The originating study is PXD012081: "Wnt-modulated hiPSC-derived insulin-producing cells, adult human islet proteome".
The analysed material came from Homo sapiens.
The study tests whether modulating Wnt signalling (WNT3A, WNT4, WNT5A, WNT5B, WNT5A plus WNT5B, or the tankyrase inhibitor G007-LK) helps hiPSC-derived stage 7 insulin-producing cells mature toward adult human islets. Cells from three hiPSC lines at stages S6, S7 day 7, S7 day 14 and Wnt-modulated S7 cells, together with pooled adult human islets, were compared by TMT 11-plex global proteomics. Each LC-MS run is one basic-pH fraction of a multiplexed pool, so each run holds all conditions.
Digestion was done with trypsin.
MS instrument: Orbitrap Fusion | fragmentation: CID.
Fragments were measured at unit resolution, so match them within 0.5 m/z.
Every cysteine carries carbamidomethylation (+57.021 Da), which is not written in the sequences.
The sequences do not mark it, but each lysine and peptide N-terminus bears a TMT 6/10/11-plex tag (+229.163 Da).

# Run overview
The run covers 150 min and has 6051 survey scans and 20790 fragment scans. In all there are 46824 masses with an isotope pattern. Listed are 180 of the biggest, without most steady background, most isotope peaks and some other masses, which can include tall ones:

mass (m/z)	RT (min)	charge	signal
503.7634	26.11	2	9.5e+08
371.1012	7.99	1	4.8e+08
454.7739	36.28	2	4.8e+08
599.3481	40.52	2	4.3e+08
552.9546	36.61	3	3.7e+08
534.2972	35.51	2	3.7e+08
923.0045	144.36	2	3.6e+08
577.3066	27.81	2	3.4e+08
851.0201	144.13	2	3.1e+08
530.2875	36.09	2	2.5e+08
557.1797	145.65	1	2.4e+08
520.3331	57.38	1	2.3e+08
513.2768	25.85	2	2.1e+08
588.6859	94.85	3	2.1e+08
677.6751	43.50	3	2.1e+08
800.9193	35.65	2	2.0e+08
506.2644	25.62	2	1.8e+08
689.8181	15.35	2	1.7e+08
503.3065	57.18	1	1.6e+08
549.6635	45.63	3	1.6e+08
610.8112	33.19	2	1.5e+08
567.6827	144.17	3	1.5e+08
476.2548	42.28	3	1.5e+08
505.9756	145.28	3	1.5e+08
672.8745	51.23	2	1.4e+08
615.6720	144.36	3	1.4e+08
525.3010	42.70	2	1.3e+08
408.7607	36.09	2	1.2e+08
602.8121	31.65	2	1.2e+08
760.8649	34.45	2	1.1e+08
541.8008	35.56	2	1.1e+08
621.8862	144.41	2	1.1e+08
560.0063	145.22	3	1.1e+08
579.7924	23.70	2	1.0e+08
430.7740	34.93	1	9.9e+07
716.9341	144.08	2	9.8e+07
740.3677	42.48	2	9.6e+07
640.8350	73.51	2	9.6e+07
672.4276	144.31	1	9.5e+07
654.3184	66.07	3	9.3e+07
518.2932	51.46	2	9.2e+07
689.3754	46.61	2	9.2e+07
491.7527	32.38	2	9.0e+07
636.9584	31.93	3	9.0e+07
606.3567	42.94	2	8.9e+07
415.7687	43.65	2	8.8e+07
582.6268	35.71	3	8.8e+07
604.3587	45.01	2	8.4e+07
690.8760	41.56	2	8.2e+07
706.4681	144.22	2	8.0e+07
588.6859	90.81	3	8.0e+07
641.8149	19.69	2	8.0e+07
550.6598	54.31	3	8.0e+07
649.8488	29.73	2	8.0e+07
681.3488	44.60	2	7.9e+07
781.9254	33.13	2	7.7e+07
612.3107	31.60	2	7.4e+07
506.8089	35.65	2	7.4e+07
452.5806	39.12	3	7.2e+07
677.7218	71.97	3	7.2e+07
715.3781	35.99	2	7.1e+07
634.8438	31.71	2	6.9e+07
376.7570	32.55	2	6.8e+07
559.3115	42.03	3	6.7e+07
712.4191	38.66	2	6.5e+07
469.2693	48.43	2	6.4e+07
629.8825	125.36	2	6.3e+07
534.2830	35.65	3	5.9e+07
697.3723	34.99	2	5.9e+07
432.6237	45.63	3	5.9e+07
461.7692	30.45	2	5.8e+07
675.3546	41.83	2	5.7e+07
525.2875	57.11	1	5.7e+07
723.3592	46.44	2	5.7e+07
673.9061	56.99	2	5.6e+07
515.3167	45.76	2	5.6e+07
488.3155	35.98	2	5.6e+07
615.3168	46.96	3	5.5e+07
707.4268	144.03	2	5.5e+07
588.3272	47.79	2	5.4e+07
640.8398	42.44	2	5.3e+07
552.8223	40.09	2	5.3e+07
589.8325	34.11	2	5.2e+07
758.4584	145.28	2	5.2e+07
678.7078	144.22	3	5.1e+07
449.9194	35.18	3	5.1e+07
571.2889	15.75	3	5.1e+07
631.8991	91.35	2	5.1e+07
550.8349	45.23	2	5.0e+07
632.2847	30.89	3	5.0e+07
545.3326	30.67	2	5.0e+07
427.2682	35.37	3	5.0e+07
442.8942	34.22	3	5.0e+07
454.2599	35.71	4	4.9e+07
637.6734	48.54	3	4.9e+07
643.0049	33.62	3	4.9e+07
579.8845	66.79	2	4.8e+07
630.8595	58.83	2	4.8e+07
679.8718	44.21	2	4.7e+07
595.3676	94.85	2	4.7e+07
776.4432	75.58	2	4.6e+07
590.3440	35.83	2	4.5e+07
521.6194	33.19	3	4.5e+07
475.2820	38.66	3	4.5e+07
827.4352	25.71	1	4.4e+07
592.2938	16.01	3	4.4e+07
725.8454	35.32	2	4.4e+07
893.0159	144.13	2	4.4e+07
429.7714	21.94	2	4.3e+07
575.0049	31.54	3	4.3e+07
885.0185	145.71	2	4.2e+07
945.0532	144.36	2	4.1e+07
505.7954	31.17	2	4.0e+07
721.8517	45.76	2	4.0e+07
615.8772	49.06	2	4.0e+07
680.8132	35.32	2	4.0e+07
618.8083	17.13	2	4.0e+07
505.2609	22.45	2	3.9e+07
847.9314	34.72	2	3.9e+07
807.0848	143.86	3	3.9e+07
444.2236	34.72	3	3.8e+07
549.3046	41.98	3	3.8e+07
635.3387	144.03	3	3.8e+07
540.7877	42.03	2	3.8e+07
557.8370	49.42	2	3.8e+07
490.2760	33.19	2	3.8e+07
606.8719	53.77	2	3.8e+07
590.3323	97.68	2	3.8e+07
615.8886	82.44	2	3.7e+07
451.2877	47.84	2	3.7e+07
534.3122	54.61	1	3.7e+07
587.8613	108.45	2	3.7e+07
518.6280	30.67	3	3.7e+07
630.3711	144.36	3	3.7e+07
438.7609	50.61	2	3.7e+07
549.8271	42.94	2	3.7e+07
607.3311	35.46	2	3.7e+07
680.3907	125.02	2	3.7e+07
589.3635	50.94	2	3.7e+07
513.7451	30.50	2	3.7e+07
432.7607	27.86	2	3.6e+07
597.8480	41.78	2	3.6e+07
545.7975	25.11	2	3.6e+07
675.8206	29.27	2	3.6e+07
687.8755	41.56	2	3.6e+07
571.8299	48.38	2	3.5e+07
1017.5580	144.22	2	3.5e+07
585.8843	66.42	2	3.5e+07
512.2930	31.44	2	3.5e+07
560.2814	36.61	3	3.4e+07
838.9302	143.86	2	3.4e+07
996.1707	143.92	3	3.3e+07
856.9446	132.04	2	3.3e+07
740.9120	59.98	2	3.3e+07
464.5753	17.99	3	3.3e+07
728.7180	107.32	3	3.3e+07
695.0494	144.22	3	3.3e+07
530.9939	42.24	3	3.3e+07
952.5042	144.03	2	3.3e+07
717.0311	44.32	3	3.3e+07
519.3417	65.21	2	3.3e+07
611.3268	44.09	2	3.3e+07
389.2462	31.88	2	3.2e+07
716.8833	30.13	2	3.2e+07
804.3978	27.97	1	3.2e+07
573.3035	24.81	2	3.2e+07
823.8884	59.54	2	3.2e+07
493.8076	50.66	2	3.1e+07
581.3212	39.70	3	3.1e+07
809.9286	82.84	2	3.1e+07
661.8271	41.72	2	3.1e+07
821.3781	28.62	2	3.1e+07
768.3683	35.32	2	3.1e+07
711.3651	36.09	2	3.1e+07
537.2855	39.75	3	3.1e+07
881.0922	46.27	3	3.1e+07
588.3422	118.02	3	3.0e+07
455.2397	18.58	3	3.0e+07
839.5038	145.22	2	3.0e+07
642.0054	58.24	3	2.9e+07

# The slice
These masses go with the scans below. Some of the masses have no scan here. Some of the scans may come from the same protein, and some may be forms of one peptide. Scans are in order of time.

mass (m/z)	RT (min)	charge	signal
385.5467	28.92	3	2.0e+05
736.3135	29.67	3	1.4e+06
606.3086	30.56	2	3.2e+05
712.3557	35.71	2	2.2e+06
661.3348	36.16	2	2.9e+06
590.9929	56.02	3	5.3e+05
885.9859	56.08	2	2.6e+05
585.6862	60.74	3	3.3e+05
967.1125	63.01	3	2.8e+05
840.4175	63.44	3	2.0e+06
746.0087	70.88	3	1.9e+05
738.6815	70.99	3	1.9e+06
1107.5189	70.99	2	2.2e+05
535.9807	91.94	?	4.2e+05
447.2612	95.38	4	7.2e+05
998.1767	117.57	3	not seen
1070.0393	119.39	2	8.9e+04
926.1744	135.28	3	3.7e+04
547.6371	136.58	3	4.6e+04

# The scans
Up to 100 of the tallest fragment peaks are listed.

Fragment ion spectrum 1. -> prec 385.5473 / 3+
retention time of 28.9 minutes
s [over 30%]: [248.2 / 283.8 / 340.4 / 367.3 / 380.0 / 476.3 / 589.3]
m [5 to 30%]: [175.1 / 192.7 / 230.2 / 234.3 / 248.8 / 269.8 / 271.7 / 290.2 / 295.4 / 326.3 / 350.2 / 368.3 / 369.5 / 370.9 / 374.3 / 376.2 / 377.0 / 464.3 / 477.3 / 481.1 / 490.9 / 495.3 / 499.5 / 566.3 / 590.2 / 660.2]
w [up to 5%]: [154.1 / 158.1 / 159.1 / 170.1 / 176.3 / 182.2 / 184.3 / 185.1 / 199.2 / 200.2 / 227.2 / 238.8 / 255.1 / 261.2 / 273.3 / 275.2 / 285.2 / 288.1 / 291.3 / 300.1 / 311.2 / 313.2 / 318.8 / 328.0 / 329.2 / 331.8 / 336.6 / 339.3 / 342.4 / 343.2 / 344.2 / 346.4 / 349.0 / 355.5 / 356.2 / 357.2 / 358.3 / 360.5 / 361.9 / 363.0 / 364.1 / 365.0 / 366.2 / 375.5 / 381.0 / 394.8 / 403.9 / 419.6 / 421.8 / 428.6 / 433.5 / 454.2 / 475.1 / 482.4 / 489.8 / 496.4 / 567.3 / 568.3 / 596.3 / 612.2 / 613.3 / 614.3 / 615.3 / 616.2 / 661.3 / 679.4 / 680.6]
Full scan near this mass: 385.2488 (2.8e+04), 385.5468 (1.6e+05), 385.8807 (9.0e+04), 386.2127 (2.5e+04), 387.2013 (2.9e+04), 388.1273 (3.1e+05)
Fragment assignments: 175.1 (y1), 290.2 (y2), 476.3 (y3), 589.3 (y4), 295.4 (y4^2+), 660.2 (y5), 394.8 (y6^2+), 367.3 (b1), 495.3 (b2), 248.2 (b2^2+), 566.3 (b3), 283.8 (b3^2+), 679.4 (b4), 340.4 (b4^2+), 490.9 (b6^2+), 159.1 (Imm-W), 368.3 (b1 13C), 496.4 (b2 13C), 567.3 (b3 13C), 590.2 (y4 13C), 661.3 (y5 13C)
Candidate peptides:
1. HQALWDR, 99%
From: Acidic fibroblast growth factor intracellular-binding protein (FIBP, O43427)

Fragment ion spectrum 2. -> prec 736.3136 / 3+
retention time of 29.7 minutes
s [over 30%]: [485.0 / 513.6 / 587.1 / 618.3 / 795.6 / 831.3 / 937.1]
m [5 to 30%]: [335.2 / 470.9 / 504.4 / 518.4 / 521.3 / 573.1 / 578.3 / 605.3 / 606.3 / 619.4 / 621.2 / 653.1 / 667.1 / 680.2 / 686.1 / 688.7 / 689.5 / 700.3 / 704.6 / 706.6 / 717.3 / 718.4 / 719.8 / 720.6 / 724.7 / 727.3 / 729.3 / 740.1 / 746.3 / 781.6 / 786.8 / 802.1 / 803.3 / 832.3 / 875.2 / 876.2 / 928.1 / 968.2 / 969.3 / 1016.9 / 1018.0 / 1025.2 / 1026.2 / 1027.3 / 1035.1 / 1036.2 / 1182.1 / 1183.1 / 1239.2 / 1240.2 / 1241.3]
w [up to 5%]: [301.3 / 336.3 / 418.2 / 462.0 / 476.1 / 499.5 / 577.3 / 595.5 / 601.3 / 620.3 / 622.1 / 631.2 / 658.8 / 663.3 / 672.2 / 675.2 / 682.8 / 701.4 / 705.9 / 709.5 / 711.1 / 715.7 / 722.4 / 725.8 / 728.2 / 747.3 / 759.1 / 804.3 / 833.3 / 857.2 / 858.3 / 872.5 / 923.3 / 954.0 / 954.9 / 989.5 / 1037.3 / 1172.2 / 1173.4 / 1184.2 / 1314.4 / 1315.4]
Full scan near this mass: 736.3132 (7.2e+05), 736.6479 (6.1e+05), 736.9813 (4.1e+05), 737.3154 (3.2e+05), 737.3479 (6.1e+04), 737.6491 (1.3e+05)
Fragment assignments: 335.2 (y2), 618.3 (y5), 746.3 (y6), 875.2 (y7), 1035.1 (y8), 1182.1 (y9), 1239.2 (y10), 688.7 (y11^2+), 605.3 (b4), 831.3 (b6), 968.2 (b7), 485.0 (b7^2+), 513.6 (b8^2+), 667.1 (b10^2+), 795.6 (b12^2+), 937.1 (b15^2+), 1016.9 (b16^2+), 857.2 (y7-18), 803.3 (a6), 587.1 (b9^2+ or b4-18), 786.8 (b12-17^2+ or b12-18^2+), 606.3 (b4 13C), 619.4 (y5 13C), 747.3 (y6 13C), 832.3 (b6 13C), 876.2 (y7 13C), 969.3 (b7 13C), 1036.2 (y8 13C), 1183.1 (y9 13C), 1240.2 (y10 13C)
Candidate peptides:
1. AGCSPEHGFCEQPGECR, 99%
From: Delta-like protein 3 (DLL3, Q9NYJ7)

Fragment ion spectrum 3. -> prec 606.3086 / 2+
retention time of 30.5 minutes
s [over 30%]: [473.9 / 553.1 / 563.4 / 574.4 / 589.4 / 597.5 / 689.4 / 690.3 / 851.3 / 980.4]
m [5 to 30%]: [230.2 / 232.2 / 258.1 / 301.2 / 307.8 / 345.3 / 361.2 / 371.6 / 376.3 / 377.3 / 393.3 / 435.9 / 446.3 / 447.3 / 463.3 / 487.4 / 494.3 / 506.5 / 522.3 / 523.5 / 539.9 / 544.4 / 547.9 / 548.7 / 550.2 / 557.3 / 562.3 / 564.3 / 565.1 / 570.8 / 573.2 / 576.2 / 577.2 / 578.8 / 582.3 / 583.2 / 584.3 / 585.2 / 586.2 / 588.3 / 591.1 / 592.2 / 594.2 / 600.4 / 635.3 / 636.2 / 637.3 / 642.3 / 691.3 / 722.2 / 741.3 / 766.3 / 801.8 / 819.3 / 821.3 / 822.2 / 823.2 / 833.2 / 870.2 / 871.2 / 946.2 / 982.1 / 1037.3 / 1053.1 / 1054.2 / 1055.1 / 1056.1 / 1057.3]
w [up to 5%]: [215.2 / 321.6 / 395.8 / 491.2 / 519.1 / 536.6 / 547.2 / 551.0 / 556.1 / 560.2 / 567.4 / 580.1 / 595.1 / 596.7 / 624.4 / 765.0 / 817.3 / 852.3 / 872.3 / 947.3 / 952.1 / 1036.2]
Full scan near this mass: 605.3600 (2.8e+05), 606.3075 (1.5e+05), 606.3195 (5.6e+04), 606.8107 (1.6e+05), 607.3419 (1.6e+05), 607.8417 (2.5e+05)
Fragment assignments: 232.2 (y2), 361.2 (y3), 577.2 (y5), 690.3 (y6), 819.3 (y7), 393.3 (b1), 522.3 (b2), 635.3 (b3), 722.2 (b4), 851.3 (b5), 980.4 (b6), 1037.3 (b7), 215.2 (y2-17), 560.2 (y5-17), 494.3 (a2), 597.5 (precursor-18^2+), 636.2 (b3 13C), 691.3 (y6 13C), 852.3 (b5 13C)
Candidate peptides:
1. YELSEEGR, 99%
From: Inactive phospholipase C-like protein 1 (PLCL1, Q15111)

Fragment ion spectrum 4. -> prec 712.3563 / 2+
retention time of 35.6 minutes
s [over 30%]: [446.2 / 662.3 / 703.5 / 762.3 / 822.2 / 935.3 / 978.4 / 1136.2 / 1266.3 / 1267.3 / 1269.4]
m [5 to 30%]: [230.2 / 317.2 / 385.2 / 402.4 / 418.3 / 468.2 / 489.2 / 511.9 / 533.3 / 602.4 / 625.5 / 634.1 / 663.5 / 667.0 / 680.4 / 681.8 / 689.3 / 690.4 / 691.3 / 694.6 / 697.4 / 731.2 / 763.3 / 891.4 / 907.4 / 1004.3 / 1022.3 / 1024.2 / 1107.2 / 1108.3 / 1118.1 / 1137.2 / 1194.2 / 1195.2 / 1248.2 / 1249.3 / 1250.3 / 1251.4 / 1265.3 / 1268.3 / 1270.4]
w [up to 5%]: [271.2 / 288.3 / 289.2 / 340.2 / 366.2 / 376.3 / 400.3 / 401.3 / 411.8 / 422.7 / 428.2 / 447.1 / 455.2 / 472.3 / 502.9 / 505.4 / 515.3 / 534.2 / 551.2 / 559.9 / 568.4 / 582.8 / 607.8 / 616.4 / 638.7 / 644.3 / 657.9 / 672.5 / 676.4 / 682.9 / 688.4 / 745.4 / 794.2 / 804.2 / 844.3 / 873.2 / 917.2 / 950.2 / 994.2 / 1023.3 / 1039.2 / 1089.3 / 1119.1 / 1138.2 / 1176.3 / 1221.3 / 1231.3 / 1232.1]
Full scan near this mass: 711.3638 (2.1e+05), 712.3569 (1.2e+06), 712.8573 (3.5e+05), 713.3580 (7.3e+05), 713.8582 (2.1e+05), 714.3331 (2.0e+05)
Fragment assignments: 489.2 (y4), 602.4 (y5), 762.3 (y6), 891.4 (y7), 978.4 (y8), 1107.2 (y9), 317.2 (b1), 446.2 (b2), 533.3 (b3), 662.3 (b4), 822.2 (b5), 935.3 (b6), 1022.3 (b7), 1136.2 (b8), 1249.3 (b9), 385.2 (y3-17), 873.2 (y7-18), 428.2 (b2-18), 515.3 (b3-18), 644.3 (b4-18), 804.2 (b5-18), 917.2 (b6-18), 1004.3 (b7-18), 289.2 (a1), 418.3 (a2), 634.1 (a4), 703.5 (precursor-18^2+), 447.1 (b2 13C), 534.2 (b3 13C), 663.5 (b4 13C), 763.3 (y6 13C), 1023.3 (b7 13C), 1108.3 (y9 13C), 1137.2 (b8 13C), 1250.3 (b9 13C)
Candidate peptides:
1. SESECLSNIR, 99%
From: Rho guanine nucleotide exchange factor 7 (ARHGEF7, Q14155)

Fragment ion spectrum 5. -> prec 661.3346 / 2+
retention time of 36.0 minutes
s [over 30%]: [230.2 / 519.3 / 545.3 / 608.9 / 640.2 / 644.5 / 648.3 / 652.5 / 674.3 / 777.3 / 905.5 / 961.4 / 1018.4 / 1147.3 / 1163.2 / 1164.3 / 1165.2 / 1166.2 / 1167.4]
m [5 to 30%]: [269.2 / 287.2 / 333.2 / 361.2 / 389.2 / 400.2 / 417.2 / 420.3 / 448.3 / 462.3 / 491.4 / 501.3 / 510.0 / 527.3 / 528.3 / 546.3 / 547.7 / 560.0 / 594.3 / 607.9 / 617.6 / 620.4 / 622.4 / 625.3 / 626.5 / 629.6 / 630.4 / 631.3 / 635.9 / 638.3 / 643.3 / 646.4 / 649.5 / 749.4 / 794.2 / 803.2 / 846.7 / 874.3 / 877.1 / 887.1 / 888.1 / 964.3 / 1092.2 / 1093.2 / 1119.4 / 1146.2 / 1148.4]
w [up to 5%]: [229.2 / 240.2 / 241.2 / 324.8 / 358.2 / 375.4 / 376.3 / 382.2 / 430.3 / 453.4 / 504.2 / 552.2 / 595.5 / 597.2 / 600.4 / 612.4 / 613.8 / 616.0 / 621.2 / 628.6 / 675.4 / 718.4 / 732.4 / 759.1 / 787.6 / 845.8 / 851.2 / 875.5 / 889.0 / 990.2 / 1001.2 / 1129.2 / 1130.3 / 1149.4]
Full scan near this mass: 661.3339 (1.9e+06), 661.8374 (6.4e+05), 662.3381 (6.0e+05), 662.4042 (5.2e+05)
Fragment assignments: 417.2 (y3), 545.3 (y4), 674.3 (y5), 803.2 (y6), 874.3 (y7), 961.4 (y8), 361.2 (b1), 448.3 (b2), 519.3 (b3), 648.3 (b4), 777.3 (b5), 905.5 (b6), 1018.4 (b7), 400.2 (y3-17), 527.3 (y4-18), 430.3 (b2-18), 501.3 (b3-18), 333.2 (a1), 420.3 (a2), 620.4 (a4), 749.4 (a5), 652.5 (precursor-18^2+), 546.3 (y4 13C), 649.5 (b4 13C), 675.4 (y5 13C)
Candidate peptides:
1. MSAEEQLER, 99%
From: Pleckstrin homology domain-containing family A member 7 (PLEKHA7, Q6IQ23)

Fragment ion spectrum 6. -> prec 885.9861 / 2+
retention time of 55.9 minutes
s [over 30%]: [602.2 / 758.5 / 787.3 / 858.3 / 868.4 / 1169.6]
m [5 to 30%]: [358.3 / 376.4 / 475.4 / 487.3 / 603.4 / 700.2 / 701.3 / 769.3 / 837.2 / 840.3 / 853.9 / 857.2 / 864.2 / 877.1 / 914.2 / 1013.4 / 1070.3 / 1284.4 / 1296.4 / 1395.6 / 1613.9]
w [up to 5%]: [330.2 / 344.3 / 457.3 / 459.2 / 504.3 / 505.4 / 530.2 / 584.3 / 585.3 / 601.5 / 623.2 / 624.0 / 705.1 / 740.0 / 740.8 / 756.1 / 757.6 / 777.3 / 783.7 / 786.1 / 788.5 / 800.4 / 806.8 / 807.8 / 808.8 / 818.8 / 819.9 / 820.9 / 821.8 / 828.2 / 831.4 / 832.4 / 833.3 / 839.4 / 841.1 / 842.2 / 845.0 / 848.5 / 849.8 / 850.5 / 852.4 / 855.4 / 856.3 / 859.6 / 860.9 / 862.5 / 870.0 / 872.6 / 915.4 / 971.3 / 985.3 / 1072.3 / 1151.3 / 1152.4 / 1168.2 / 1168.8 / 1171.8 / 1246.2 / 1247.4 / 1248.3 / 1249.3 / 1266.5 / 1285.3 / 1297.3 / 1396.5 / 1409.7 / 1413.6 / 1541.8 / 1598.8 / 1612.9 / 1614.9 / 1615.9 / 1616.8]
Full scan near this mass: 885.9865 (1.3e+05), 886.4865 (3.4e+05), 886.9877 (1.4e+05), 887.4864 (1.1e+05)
Fragment assignments: 376.4 (y1), 475.4 (y2), 758.5 (y5), 971.3 (y7), 1169.6 (y9), 1413.6 (y11), 487.3 (b2), 602.2 (b3), 800.4 (b5), 914.2 (b6), 1013.4 (b7), 1070.3 (b8), 1296.4 (b10), 457.3 (y2-18), 840.3 (y6-17), 330.2 (a1), 459.2 (a2), 877.1 (precursor-18^2+), 603.4 (b3 13C), 841.1 (y6-17 13C), 915.4 (b6 13C), 1297.3 (b10 13C)
Candidate peptides:
1. QEDPTNVGPEVK, 99%
From: Constitutive coactivator of peroxisome proliferator-activated receptor gamma (FAM120B, Q96EK7)

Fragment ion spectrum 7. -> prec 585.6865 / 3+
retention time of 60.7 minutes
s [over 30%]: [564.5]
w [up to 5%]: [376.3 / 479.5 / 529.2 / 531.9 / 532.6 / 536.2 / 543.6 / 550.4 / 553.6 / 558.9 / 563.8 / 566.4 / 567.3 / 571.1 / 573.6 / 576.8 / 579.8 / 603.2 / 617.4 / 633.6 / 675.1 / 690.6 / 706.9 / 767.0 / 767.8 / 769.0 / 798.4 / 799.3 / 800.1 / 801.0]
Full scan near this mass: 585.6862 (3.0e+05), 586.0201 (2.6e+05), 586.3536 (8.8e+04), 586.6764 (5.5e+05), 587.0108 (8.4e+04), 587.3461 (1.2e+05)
Fragment assignments: 376.3 (y1), 479.5 (b4^2+), 543.6 (b5^2+), 690.6 (b7^2+)
Candidate peptides:
1. IKQEQFM(ox)K, 90%
From: Small ribosomal subunit protein uS15m (MRPS15, P82914)

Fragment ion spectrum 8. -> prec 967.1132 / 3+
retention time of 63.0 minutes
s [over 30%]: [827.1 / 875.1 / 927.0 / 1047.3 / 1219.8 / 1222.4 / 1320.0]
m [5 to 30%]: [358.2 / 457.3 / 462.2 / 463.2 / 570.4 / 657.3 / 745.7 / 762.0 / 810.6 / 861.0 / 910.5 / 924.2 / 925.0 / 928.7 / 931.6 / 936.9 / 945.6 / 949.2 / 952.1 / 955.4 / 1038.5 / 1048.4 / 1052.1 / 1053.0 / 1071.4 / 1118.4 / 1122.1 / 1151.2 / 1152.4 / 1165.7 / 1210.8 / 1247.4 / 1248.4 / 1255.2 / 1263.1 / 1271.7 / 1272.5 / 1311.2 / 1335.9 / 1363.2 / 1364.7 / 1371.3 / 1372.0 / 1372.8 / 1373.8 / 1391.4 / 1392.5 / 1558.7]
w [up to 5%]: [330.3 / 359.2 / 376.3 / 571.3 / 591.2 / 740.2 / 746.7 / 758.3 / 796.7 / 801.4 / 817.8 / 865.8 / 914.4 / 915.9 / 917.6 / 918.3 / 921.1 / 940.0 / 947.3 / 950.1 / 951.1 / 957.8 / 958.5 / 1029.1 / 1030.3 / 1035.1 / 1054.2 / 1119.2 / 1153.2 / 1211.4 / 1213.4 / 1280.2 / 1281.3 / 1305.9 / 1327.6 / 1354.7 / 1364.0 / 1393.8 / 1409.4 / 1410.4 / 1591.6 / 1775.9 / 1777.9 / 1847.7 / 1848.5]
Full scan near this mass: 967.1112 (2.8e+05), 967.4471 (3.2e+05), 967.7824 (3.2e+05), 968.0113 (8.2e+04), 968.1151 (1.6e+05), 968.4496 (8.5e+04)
Fragment assignments: 462.2 (y4), 955.4 (y8), 1052.1 (y9), 1151.2 (y10), 1409.4 (y12), 827.1 (y14^2+), 927.0 (y16^2+), 1071.4 (y19^2+), 1122.1 (y20^2+), 1165.7 (y21^2+), 1222.4 (y22^2+), 1271.7 (y23^2+), 358.2 (b1), 457.3 (b2), 570.4 (b3), 657.3 (b4), 758.3 (b5), 1047.3 (b8), 1247.4 (b10), 810.6 (b13^2+), 875.1 (b14^2+), 1847.7 (b15), 924.2 (b15^2+), 1038.5 (b17^2+), 1219.8 (b20^2+), 1255.2 (b21^2+), 1320.0 (b22^2+), 1363.2 (b23^2+), 740.2 (b5-18), 914.4 (b7-18), 359.2 (b1 13C), 463.2 (y4 13C), 571.3 (b3 13C), 1048.4 (b8 13C), 1053.0 (y9 13C), 1152.4 (y10 13C), 1248.4 (b10 13C), 1410.4 (y12 13C), 1848.5 (b15 13C)
Candidate peptides:
1. QVISTSSDAESREEVPMCSDAESR, 99%
From: Constitutive coactivator of peroxisome proliferator-activated receptor gamma (FAM120B, Q96EK7)

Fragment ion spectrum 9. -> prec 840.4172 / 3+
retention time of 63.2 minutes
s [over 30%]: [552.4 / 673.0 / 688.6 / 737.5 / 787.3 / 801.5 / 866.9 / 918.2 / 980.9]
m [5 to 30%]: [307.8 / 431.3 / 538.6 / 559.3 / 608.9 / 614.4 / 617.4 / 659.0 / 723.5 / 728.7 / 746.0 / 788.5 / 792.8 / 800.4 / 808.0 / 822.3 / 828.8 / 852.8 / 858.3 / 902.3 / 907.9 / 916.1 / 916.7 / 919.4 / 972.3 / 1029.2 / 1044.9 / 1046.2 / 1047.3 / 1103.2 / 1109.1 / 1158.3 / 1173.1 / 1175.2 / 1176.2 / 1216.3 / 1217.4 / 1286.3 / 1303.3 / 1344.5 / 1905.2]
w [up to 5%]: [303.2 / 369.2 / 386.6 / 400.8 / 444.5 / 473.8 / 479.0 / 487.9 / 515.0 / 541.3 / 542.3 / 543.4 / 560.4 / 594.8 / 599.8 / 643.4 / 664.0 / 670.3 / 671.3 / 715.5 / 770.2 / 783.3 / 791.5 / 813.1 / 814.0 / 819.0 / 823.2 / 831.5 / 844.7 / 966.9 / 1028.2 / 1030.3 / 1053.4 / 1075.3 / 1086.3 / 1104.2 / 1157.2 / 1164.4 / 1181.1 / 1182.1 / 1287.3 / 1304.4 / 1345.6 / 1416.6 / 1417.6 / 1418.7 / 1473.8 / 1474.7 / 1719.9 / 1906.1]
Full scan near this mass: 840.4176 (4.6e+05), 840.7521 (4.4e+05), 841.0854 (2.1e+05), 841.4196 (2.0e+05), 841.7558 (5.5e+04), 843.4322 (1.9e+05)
Fragment assignments: 559.3 (y4), 787.3 (y6), 918.2 (y7), 1046.2 (y8), 1175.2 (y9), 1303.3 (y10), 1416.6 (y11), 614.4 (b3), 307.8 (b3^2+), 671.3 (b4), 800.4 (b5), 1103.2 (b8), 552.4 (b8^2+), 1216.3 (b9), 608.9 (b9^2+), 1344.5 (b10), 673.0 (b10^2+), 737.5 (b11^2+), 801.5 (b12^2+), 866.9 (b13^2+), 916.7 (b14^2+), 980.9 (b15^2+), 1044.9 (b16^2+), 1109.1 (b17^2+), 1173.1 (b18^2+), 770.2 (y6-17), 1029.2 (y8-17), 783.3 (b5-17), 1086.3 (b8-17), 728.7 (b11-17^2+ or b11-18^2+), 792.8 (b12-17^2+ or b12-18^2+), 808.0 (y13-18^2+ or y13-17^2+), 858.3 (b13-17^2+ or b13-18^2+), 560.4 (y4 13C), 919.4 (y7 13C), 1030.3 (y8-17 13C), 1047.3 (y8 13C), 1104.2 (b8 13C), 1176.2 (y9 13C), 1217.4 (b9 13C), 1304.4 (y10 13C), 1345.6 (b10 13C), 1417.6 (y11 13C)
Candidate peptides:
1. RLDGESSELQEQMVEQQQR, 99%
From: Myosin-14 (MYH14, Q7Z406)

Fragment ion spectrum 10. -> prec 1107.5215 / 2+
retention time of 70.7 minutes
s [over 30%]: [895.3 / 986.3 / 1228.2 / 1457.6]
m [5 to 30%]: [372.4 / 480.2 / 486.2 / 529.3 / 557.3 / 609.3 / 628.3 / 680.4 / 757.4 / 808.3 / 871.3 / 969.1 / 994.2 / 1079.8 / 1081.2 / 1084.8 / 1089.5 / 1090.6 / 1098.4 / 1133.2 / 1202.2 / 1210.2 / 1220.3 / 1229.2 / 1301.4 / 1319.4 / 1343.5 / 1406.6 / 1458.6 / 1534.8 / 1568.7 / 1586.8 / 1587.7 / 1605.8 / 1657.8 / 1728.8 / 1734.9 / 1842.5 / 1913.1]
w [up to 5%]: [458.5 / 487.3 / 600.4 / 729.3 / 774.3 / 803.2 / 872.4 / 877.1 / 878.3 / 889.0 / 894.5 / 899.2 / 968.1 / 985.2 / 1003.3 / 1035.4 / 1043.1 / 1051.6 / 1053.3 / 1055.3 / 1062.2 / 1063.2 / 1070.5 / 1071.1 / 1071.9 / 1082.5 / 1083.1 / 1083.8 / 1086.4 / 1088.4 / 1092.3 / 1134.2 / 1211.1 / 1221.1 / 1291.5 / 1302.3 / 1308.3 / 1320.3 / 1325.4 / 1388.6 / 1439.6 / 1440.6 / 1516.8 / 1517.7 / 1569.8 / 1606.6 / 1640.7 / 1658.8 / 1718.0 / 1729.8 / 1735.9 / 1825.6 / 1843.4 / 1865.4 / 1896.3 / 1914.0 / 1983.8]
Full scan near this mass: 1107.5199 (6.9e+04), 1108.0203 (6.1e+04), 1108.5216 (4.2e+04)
Fragment assignments: 480.2 (y4), 609.3 (y5), 808.3 (y7), 895.3 (y8), 994.2 (y9), 1081.2 (y10), 1228.2 (y11), 1343.5 (y12), 1457.6 (y13), 1586.8 (y14), 1657.8 (y15), 1728.8 (y16), 1842.5 (y17), 486.2 (b3), 557.3 (b4), 628.3 (b5), 757.4 (b6), 871.3 (b7), 986.3 (b8), 1133.2 (b9), 1220.3 (b10), 1319.4 (b11), 1406.6 (b12), 1534.8 (b13), 1605.8 (b14), 1734.9 (b15), 1325.4 (y12-18), 1439.6 (y13-18), 1440.6 (y13-17), 1825.6 (y17-17), 1301.4 (b11-18), 1388.6 (b12-18), 1516.8 (b13-18), 529.3 (a4), 1291.5 (a11), 1098.4 (precursor-18^2+), 487.3 (b3 13C), 872.4 (b7 13C), 1134.2 (b9 13C), 1221.1 (b10 13C), 1229.2 (y11 13C), 1302.3 (b11-18 13C), 1320.3 (b11 13C), 1458.6 (y13 13C), 1606.6 (b14 13C), 1658.8 (y15 13C), 1729.8 (y16 13C), 1735.9 (b15 13C), 1843.4 (y17 13C)
Candidate peptides:
1. AANAAENDFSVSQAEMSSR, 99%
From: ATP-binding cassette sub-family F member 1 (ABCF1, Q8NE71)

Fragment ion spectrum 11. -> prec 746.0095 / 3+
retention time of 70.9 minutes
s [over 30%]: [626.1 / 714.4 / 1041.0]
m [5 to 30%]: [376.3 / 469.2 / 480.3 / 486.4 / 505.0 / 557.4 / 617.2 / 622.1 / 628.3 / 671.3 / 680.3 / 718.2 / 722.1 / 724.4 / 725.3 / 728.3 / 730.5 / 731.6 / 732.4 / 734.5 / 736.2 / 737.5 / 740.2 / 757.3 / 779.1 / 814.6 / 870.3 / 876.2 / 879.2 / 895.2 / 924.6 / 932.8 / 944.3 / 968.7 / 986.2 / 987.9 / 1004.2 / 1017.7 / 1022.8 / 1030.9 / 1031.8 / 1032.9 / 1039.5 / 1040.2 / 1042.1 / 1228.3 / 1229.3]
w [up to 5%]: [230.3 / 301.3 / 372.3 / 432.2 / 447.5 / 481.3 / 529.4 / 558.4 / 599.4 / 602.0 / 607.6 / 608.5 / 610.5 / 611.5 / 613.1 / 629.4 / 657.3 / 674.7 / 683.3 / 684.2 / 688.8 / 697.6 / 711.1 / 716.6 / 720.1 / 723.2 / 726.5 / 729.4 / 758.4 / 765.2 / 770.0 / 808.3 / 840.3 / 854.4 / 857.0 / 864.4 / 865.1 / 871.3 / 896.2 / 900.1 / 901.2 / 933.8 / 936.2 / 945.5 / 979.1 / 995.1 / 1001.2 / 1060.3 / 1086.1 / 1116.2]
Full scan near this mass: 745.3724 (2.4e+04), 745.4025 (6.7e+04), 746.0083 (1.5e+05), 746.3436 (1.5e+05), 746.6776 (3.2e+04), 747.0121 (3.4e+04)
Fragment assignments: -
Candidate peptides: unknown

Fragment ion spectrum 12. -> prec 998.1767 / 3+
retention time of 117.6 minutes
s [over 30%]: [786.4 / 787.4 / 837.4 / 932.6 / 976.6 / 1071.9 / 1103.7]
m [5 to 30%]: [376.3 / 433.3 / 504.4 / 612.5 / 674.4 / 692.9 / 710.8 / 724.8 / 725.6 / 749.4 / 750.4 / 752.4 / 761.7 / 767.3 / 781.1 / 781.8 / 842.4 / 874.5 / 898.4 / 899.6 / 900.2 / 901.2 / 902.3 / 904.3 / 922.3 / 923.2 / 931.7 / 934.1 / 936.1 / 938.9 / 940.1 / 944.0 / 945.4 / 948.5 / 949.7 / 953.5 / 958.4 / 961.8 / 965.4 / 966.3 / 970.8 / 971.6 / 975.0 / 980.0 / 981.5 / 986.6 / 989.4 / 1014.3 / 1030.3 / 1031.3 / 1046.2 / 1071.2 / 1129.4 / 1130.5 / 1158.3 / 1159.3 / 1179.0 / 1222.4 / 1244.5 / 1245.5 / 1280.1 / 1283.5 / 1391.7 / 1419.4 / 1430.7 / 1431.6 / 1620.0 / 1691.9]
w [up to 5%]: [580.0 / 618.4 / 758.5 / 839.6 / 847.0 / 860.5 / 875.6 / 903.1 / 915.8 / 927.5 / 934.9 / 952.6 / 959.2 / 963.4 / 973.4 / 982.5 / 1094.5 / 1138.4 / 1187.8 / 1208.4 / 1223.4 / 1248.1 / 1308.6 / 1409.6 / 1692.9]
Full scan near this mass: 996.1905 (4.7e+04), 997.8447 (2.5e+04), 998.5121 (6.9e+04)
Fragment assignments: 376.3 (y1), 433.3 (y2), 618.4 (y4), 786.4 (y6), 901.2 (y7), 1030.3 (y8), 1129.4 (y9), 837.4 (y13^2+), 674.4 (b2), 1222.4 (b7), 724.8 (b9^2+), 781.8 (b10^2+), 874.5 (b11^2+), 931.7 (b12^2+), 981.5 (b13^2+), 1046.2 (b14^2+), 1103.7 (b15^2+), 1280.1 (b19^2+), 1308.6 (b20^2+), 1431.6 (b9-17), 923.2 (b12-18^2+ or b12-17^2+), 1244.5 (y10 or b18^2+), 1430.7 (y11 or b9-18), 902.3 (y7 13C), 1031.3 (y8 13C), 1130.5 (y9 13C), 1223.4 (b7 13C)
Candidate peptides:
1. SKP(ox)GCSMPEIWDVEDPANAGK at M+1, 70%
2. SKPGCSM(ox)PEIWDVEDPANAGK at M+1, 25%
These differ only in where the modification sits.
From: Protein C-mannosyl-transferase DPY19L1 (DPY19L1, Q2PZI1)

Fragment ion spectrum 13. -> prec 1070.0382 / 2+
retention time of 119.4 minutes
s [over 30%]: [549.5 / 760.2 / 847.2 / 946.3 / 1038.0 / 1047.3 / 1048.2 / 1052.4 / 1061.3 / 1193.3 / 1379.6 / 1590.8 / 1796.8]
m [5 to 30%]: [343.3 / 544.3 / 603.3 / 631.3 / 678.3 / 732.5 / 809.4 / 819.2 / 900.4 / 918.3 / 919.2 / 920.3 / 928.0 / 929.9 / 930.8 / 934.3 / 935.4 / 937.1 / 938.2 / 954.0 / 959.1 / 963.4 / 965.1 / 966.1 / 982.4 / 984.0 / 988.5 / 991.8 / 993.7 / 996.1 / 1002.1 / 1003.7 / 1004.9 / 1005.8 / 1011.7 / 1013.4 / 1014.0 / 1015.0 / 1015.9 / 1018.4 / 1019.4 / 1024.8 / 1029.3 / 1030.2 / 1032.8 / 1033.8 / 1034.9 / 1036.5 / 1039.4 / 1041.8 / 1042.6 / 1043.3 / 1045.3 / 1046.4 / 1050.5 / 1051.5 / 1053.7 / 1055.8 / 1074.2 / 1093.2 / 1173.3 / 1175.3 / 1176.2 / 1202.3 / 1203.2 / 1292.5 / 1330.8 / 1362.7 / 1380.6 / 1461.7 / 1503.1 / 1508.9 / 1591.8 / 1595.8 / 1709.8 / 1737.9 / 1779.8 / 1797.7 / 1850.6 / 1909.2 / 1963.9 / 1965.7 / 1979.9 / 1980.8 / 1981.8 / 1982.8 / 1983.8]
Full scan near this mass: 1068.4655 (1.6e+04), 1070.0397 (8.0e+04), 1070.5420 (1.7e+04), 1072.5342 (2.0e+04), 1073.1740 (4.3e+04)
Fragment assignments: 549.5 (y4), 678.3 (y5), 809.4 (y6), 1193.3 (y9), 1292.5 (y10), 1379.6 (y11), 1595.8 (y13), 1709.8 (y14), 1796.8 (y15), 343.3 (b1), 544.3 (b3), 631.3 (b4), 760.2 (b5), 847.2 (b6), 946.3 (b7), 1330.8 (b10), 1461.7 (b11), 1590.8 (b12), 1737.9 (b13), 1362.7 (y11-17), 1779.8 (y15-17), 603.3 (a4), 732.5 (a5), 918.3 (a7), 1061.3 (precursor-18^2+), 1380.6 (y11 13C), 1591.8 (b12 13C), 1797.7 (y15 13C)
Candidate peptides:
1. LSNSESVQQQMEFLNR, 99%
From: Hamartin (TSC1, Q92574)

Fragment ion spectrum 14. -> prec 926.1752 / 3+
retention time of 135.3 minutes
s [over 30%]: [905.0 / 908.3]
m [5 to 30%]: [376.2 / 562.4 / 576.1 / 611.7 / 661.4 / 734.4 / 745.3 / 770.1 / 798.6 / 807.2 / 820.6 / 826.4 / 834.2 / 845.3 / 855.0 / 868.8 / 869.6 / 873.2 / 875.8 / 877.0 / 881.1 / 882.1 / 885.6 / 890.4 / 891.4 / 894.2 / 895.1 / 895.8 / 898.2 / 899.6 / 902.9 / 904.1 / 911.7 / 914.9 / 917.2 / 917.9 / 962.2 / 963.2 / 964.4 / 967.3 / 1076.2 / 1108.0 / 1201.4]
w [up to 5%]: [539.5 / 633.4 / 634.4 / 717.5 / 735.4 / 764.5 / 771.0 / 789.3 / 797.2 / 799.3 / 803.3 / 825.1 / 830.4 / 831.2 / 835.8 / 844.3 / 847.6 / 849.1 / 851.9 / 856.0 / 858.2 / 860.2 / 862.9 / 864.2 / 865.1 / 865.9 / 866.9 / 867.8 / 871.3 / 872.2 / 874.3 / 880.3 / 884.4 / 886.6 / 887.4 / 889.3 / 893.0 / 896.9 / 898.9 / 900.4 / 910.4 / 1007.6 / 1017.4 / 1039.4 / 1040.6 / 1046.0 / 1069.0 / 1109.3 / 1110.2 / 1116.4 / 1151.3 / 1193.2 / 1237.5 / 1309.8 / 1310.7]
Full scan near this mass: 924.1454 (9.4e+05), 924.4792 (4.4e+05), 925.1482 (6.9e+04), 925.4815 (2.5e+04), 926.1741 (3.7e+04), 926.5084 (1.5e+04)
Fragment assignments: 376.2 (y1), 562.4 (y3), 633.4 (y4), 764.5 (y5), 576.1 (b6^2+), 734.4 (b9^2+), 770.1 (b10^2+), 834.2 (b12^2+)
Candidate peptides:
1. YSTKPDAVFAGAM(ox)PTMASVK at M+1, 80%
2. YSTKPDAVFAGAMP(ox)TMASVK at M+1, 15%
These differ only in where the modification sits.
From: Protein C-mannosyl-transferase DPY19L1 (DPY19L1, Q2PZI1)

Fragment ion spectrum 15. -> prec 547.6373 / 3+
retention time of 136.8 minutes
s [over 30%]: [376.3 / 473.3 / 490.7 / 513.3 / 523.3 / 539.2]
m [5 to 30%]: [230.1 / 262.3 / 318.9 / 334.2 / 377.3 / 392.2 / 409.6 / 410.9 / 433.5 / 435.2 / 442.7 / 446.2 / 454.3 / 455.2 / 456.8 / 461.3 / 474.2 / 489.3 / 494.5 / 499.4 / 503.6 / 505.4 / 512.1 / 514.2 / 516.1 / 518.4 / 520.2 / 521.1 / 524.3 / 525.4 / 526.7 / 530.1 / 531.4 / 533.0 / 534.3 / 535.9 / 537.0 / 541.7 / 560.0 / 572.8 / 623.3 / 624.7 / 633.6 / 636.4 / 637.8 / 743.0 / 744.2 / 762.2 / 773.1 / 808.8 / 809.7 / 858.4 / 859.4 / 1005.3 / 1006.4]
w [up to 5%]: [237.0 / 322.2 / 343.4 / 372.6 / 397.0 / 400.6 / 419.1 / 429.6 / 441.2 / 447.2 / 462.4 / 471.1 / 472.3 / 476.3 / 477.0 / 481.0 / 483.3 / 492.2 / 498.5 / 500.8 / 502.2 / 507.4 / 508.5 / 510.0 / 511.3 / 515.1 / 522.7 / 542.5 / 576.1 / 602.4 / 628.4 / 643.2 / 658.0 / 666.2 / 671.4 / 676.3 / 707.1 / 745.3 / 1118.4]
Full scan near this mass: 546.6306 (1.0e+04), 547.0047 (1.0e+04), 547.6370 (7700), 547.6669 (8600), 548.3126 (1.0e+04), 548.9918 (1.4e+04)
Fragment assignments: 376.3 (y1), 523.3 (y2), 262.3 (y2^2+), 636.4 (y3), 318.9 (y3^2+), 499.4 (b3), 628.4 (b4), 858.4 (b6), 1005.3 (b7), 503.6 (b7^2+), 1118.4 (b8), 560.0 (b8^2+), 633.6 (b9^2+), 377.3 (y1 13C), 524.3 (y2 13C), 859.4 (b6 13C)
Candidate peptides:
1. GLVEDDFLM(ox)K, 99%
From: Myotubularin-related protein 5 (SBF1, O95248)

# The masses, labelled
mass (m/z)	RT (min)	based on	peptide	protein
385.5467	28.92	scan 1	HQALWDR	FIBP
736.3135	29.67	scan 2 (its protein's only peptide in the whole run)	AGCSPEHGFCEQPGECR	DLL3 (rests on one peptide)
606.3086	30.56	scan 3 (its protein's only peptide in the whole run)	YELSEEGR	PLCL1 (rests on one peptide)
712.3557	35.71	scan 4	SESECLSNIR	ARHGEF7
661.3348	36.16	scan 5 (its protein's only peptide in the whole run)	MSAEEQLER	PLEKHA7 (rests on one peptide)
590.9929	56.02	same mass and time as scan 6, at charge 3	QEDPTNVGPEVK	FAM120B
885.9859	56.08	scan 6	QEDPTNVGPEVK	FAM120B
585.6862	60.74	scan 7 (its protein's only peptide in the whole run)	IKQEQFM(ox)K	MRPS15 (rests on one peptide)
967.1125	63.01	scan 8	QVISTSSDAESREEVPMCSDAESR	FAM120B
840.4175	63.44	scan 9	RLDGESSELQEQMVEQQQR	MYH14
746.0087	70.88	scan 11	not assigned	-
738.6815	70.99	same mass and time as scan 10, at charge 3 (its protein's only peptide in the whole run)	AANAAENDFSVSQAEMSSR	ABCF1 (rests on one peptide)
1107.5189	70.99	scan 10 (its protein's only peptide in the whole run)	AANAAENDFSVSQAEMSSR	ABCF1 (rests on one peptide)
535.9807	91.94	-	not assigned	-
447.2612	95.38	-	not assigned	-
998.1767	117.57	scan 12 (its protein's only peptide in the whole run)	SKP(ox)GCSMPEIWDVEDPANAGK at M+1 (site uncertain)	DPY19L1 (rests on one peptide)
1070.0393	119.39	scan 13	LSNSESVQQQMEFLNR	TSC1
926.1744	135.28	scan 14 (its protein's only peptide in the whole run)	YSTKPDAVFAGAM(ox)PTMASVK at M+1 (site uncertain)	DPY19L1 (rests on one peptide)
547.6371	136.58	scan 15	GLVEDDFLM(ox)K	SBF1

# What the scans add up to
- Scans 6 and 8: 2 peptides of Constitutive coactivator of peroxisome proliferator-activated receptor gamma (FAM120B, Q96EK7). These scans cover residues 327-350 and 554-565 of its 910 residues.
- Scans 12 and 14: 2 peptides of Protein C-mannosyl-transferase DPY19L1 (DPY19L1, Q2PZI1). These scans cover residues 544-563 and 623-643 of its 675 residues.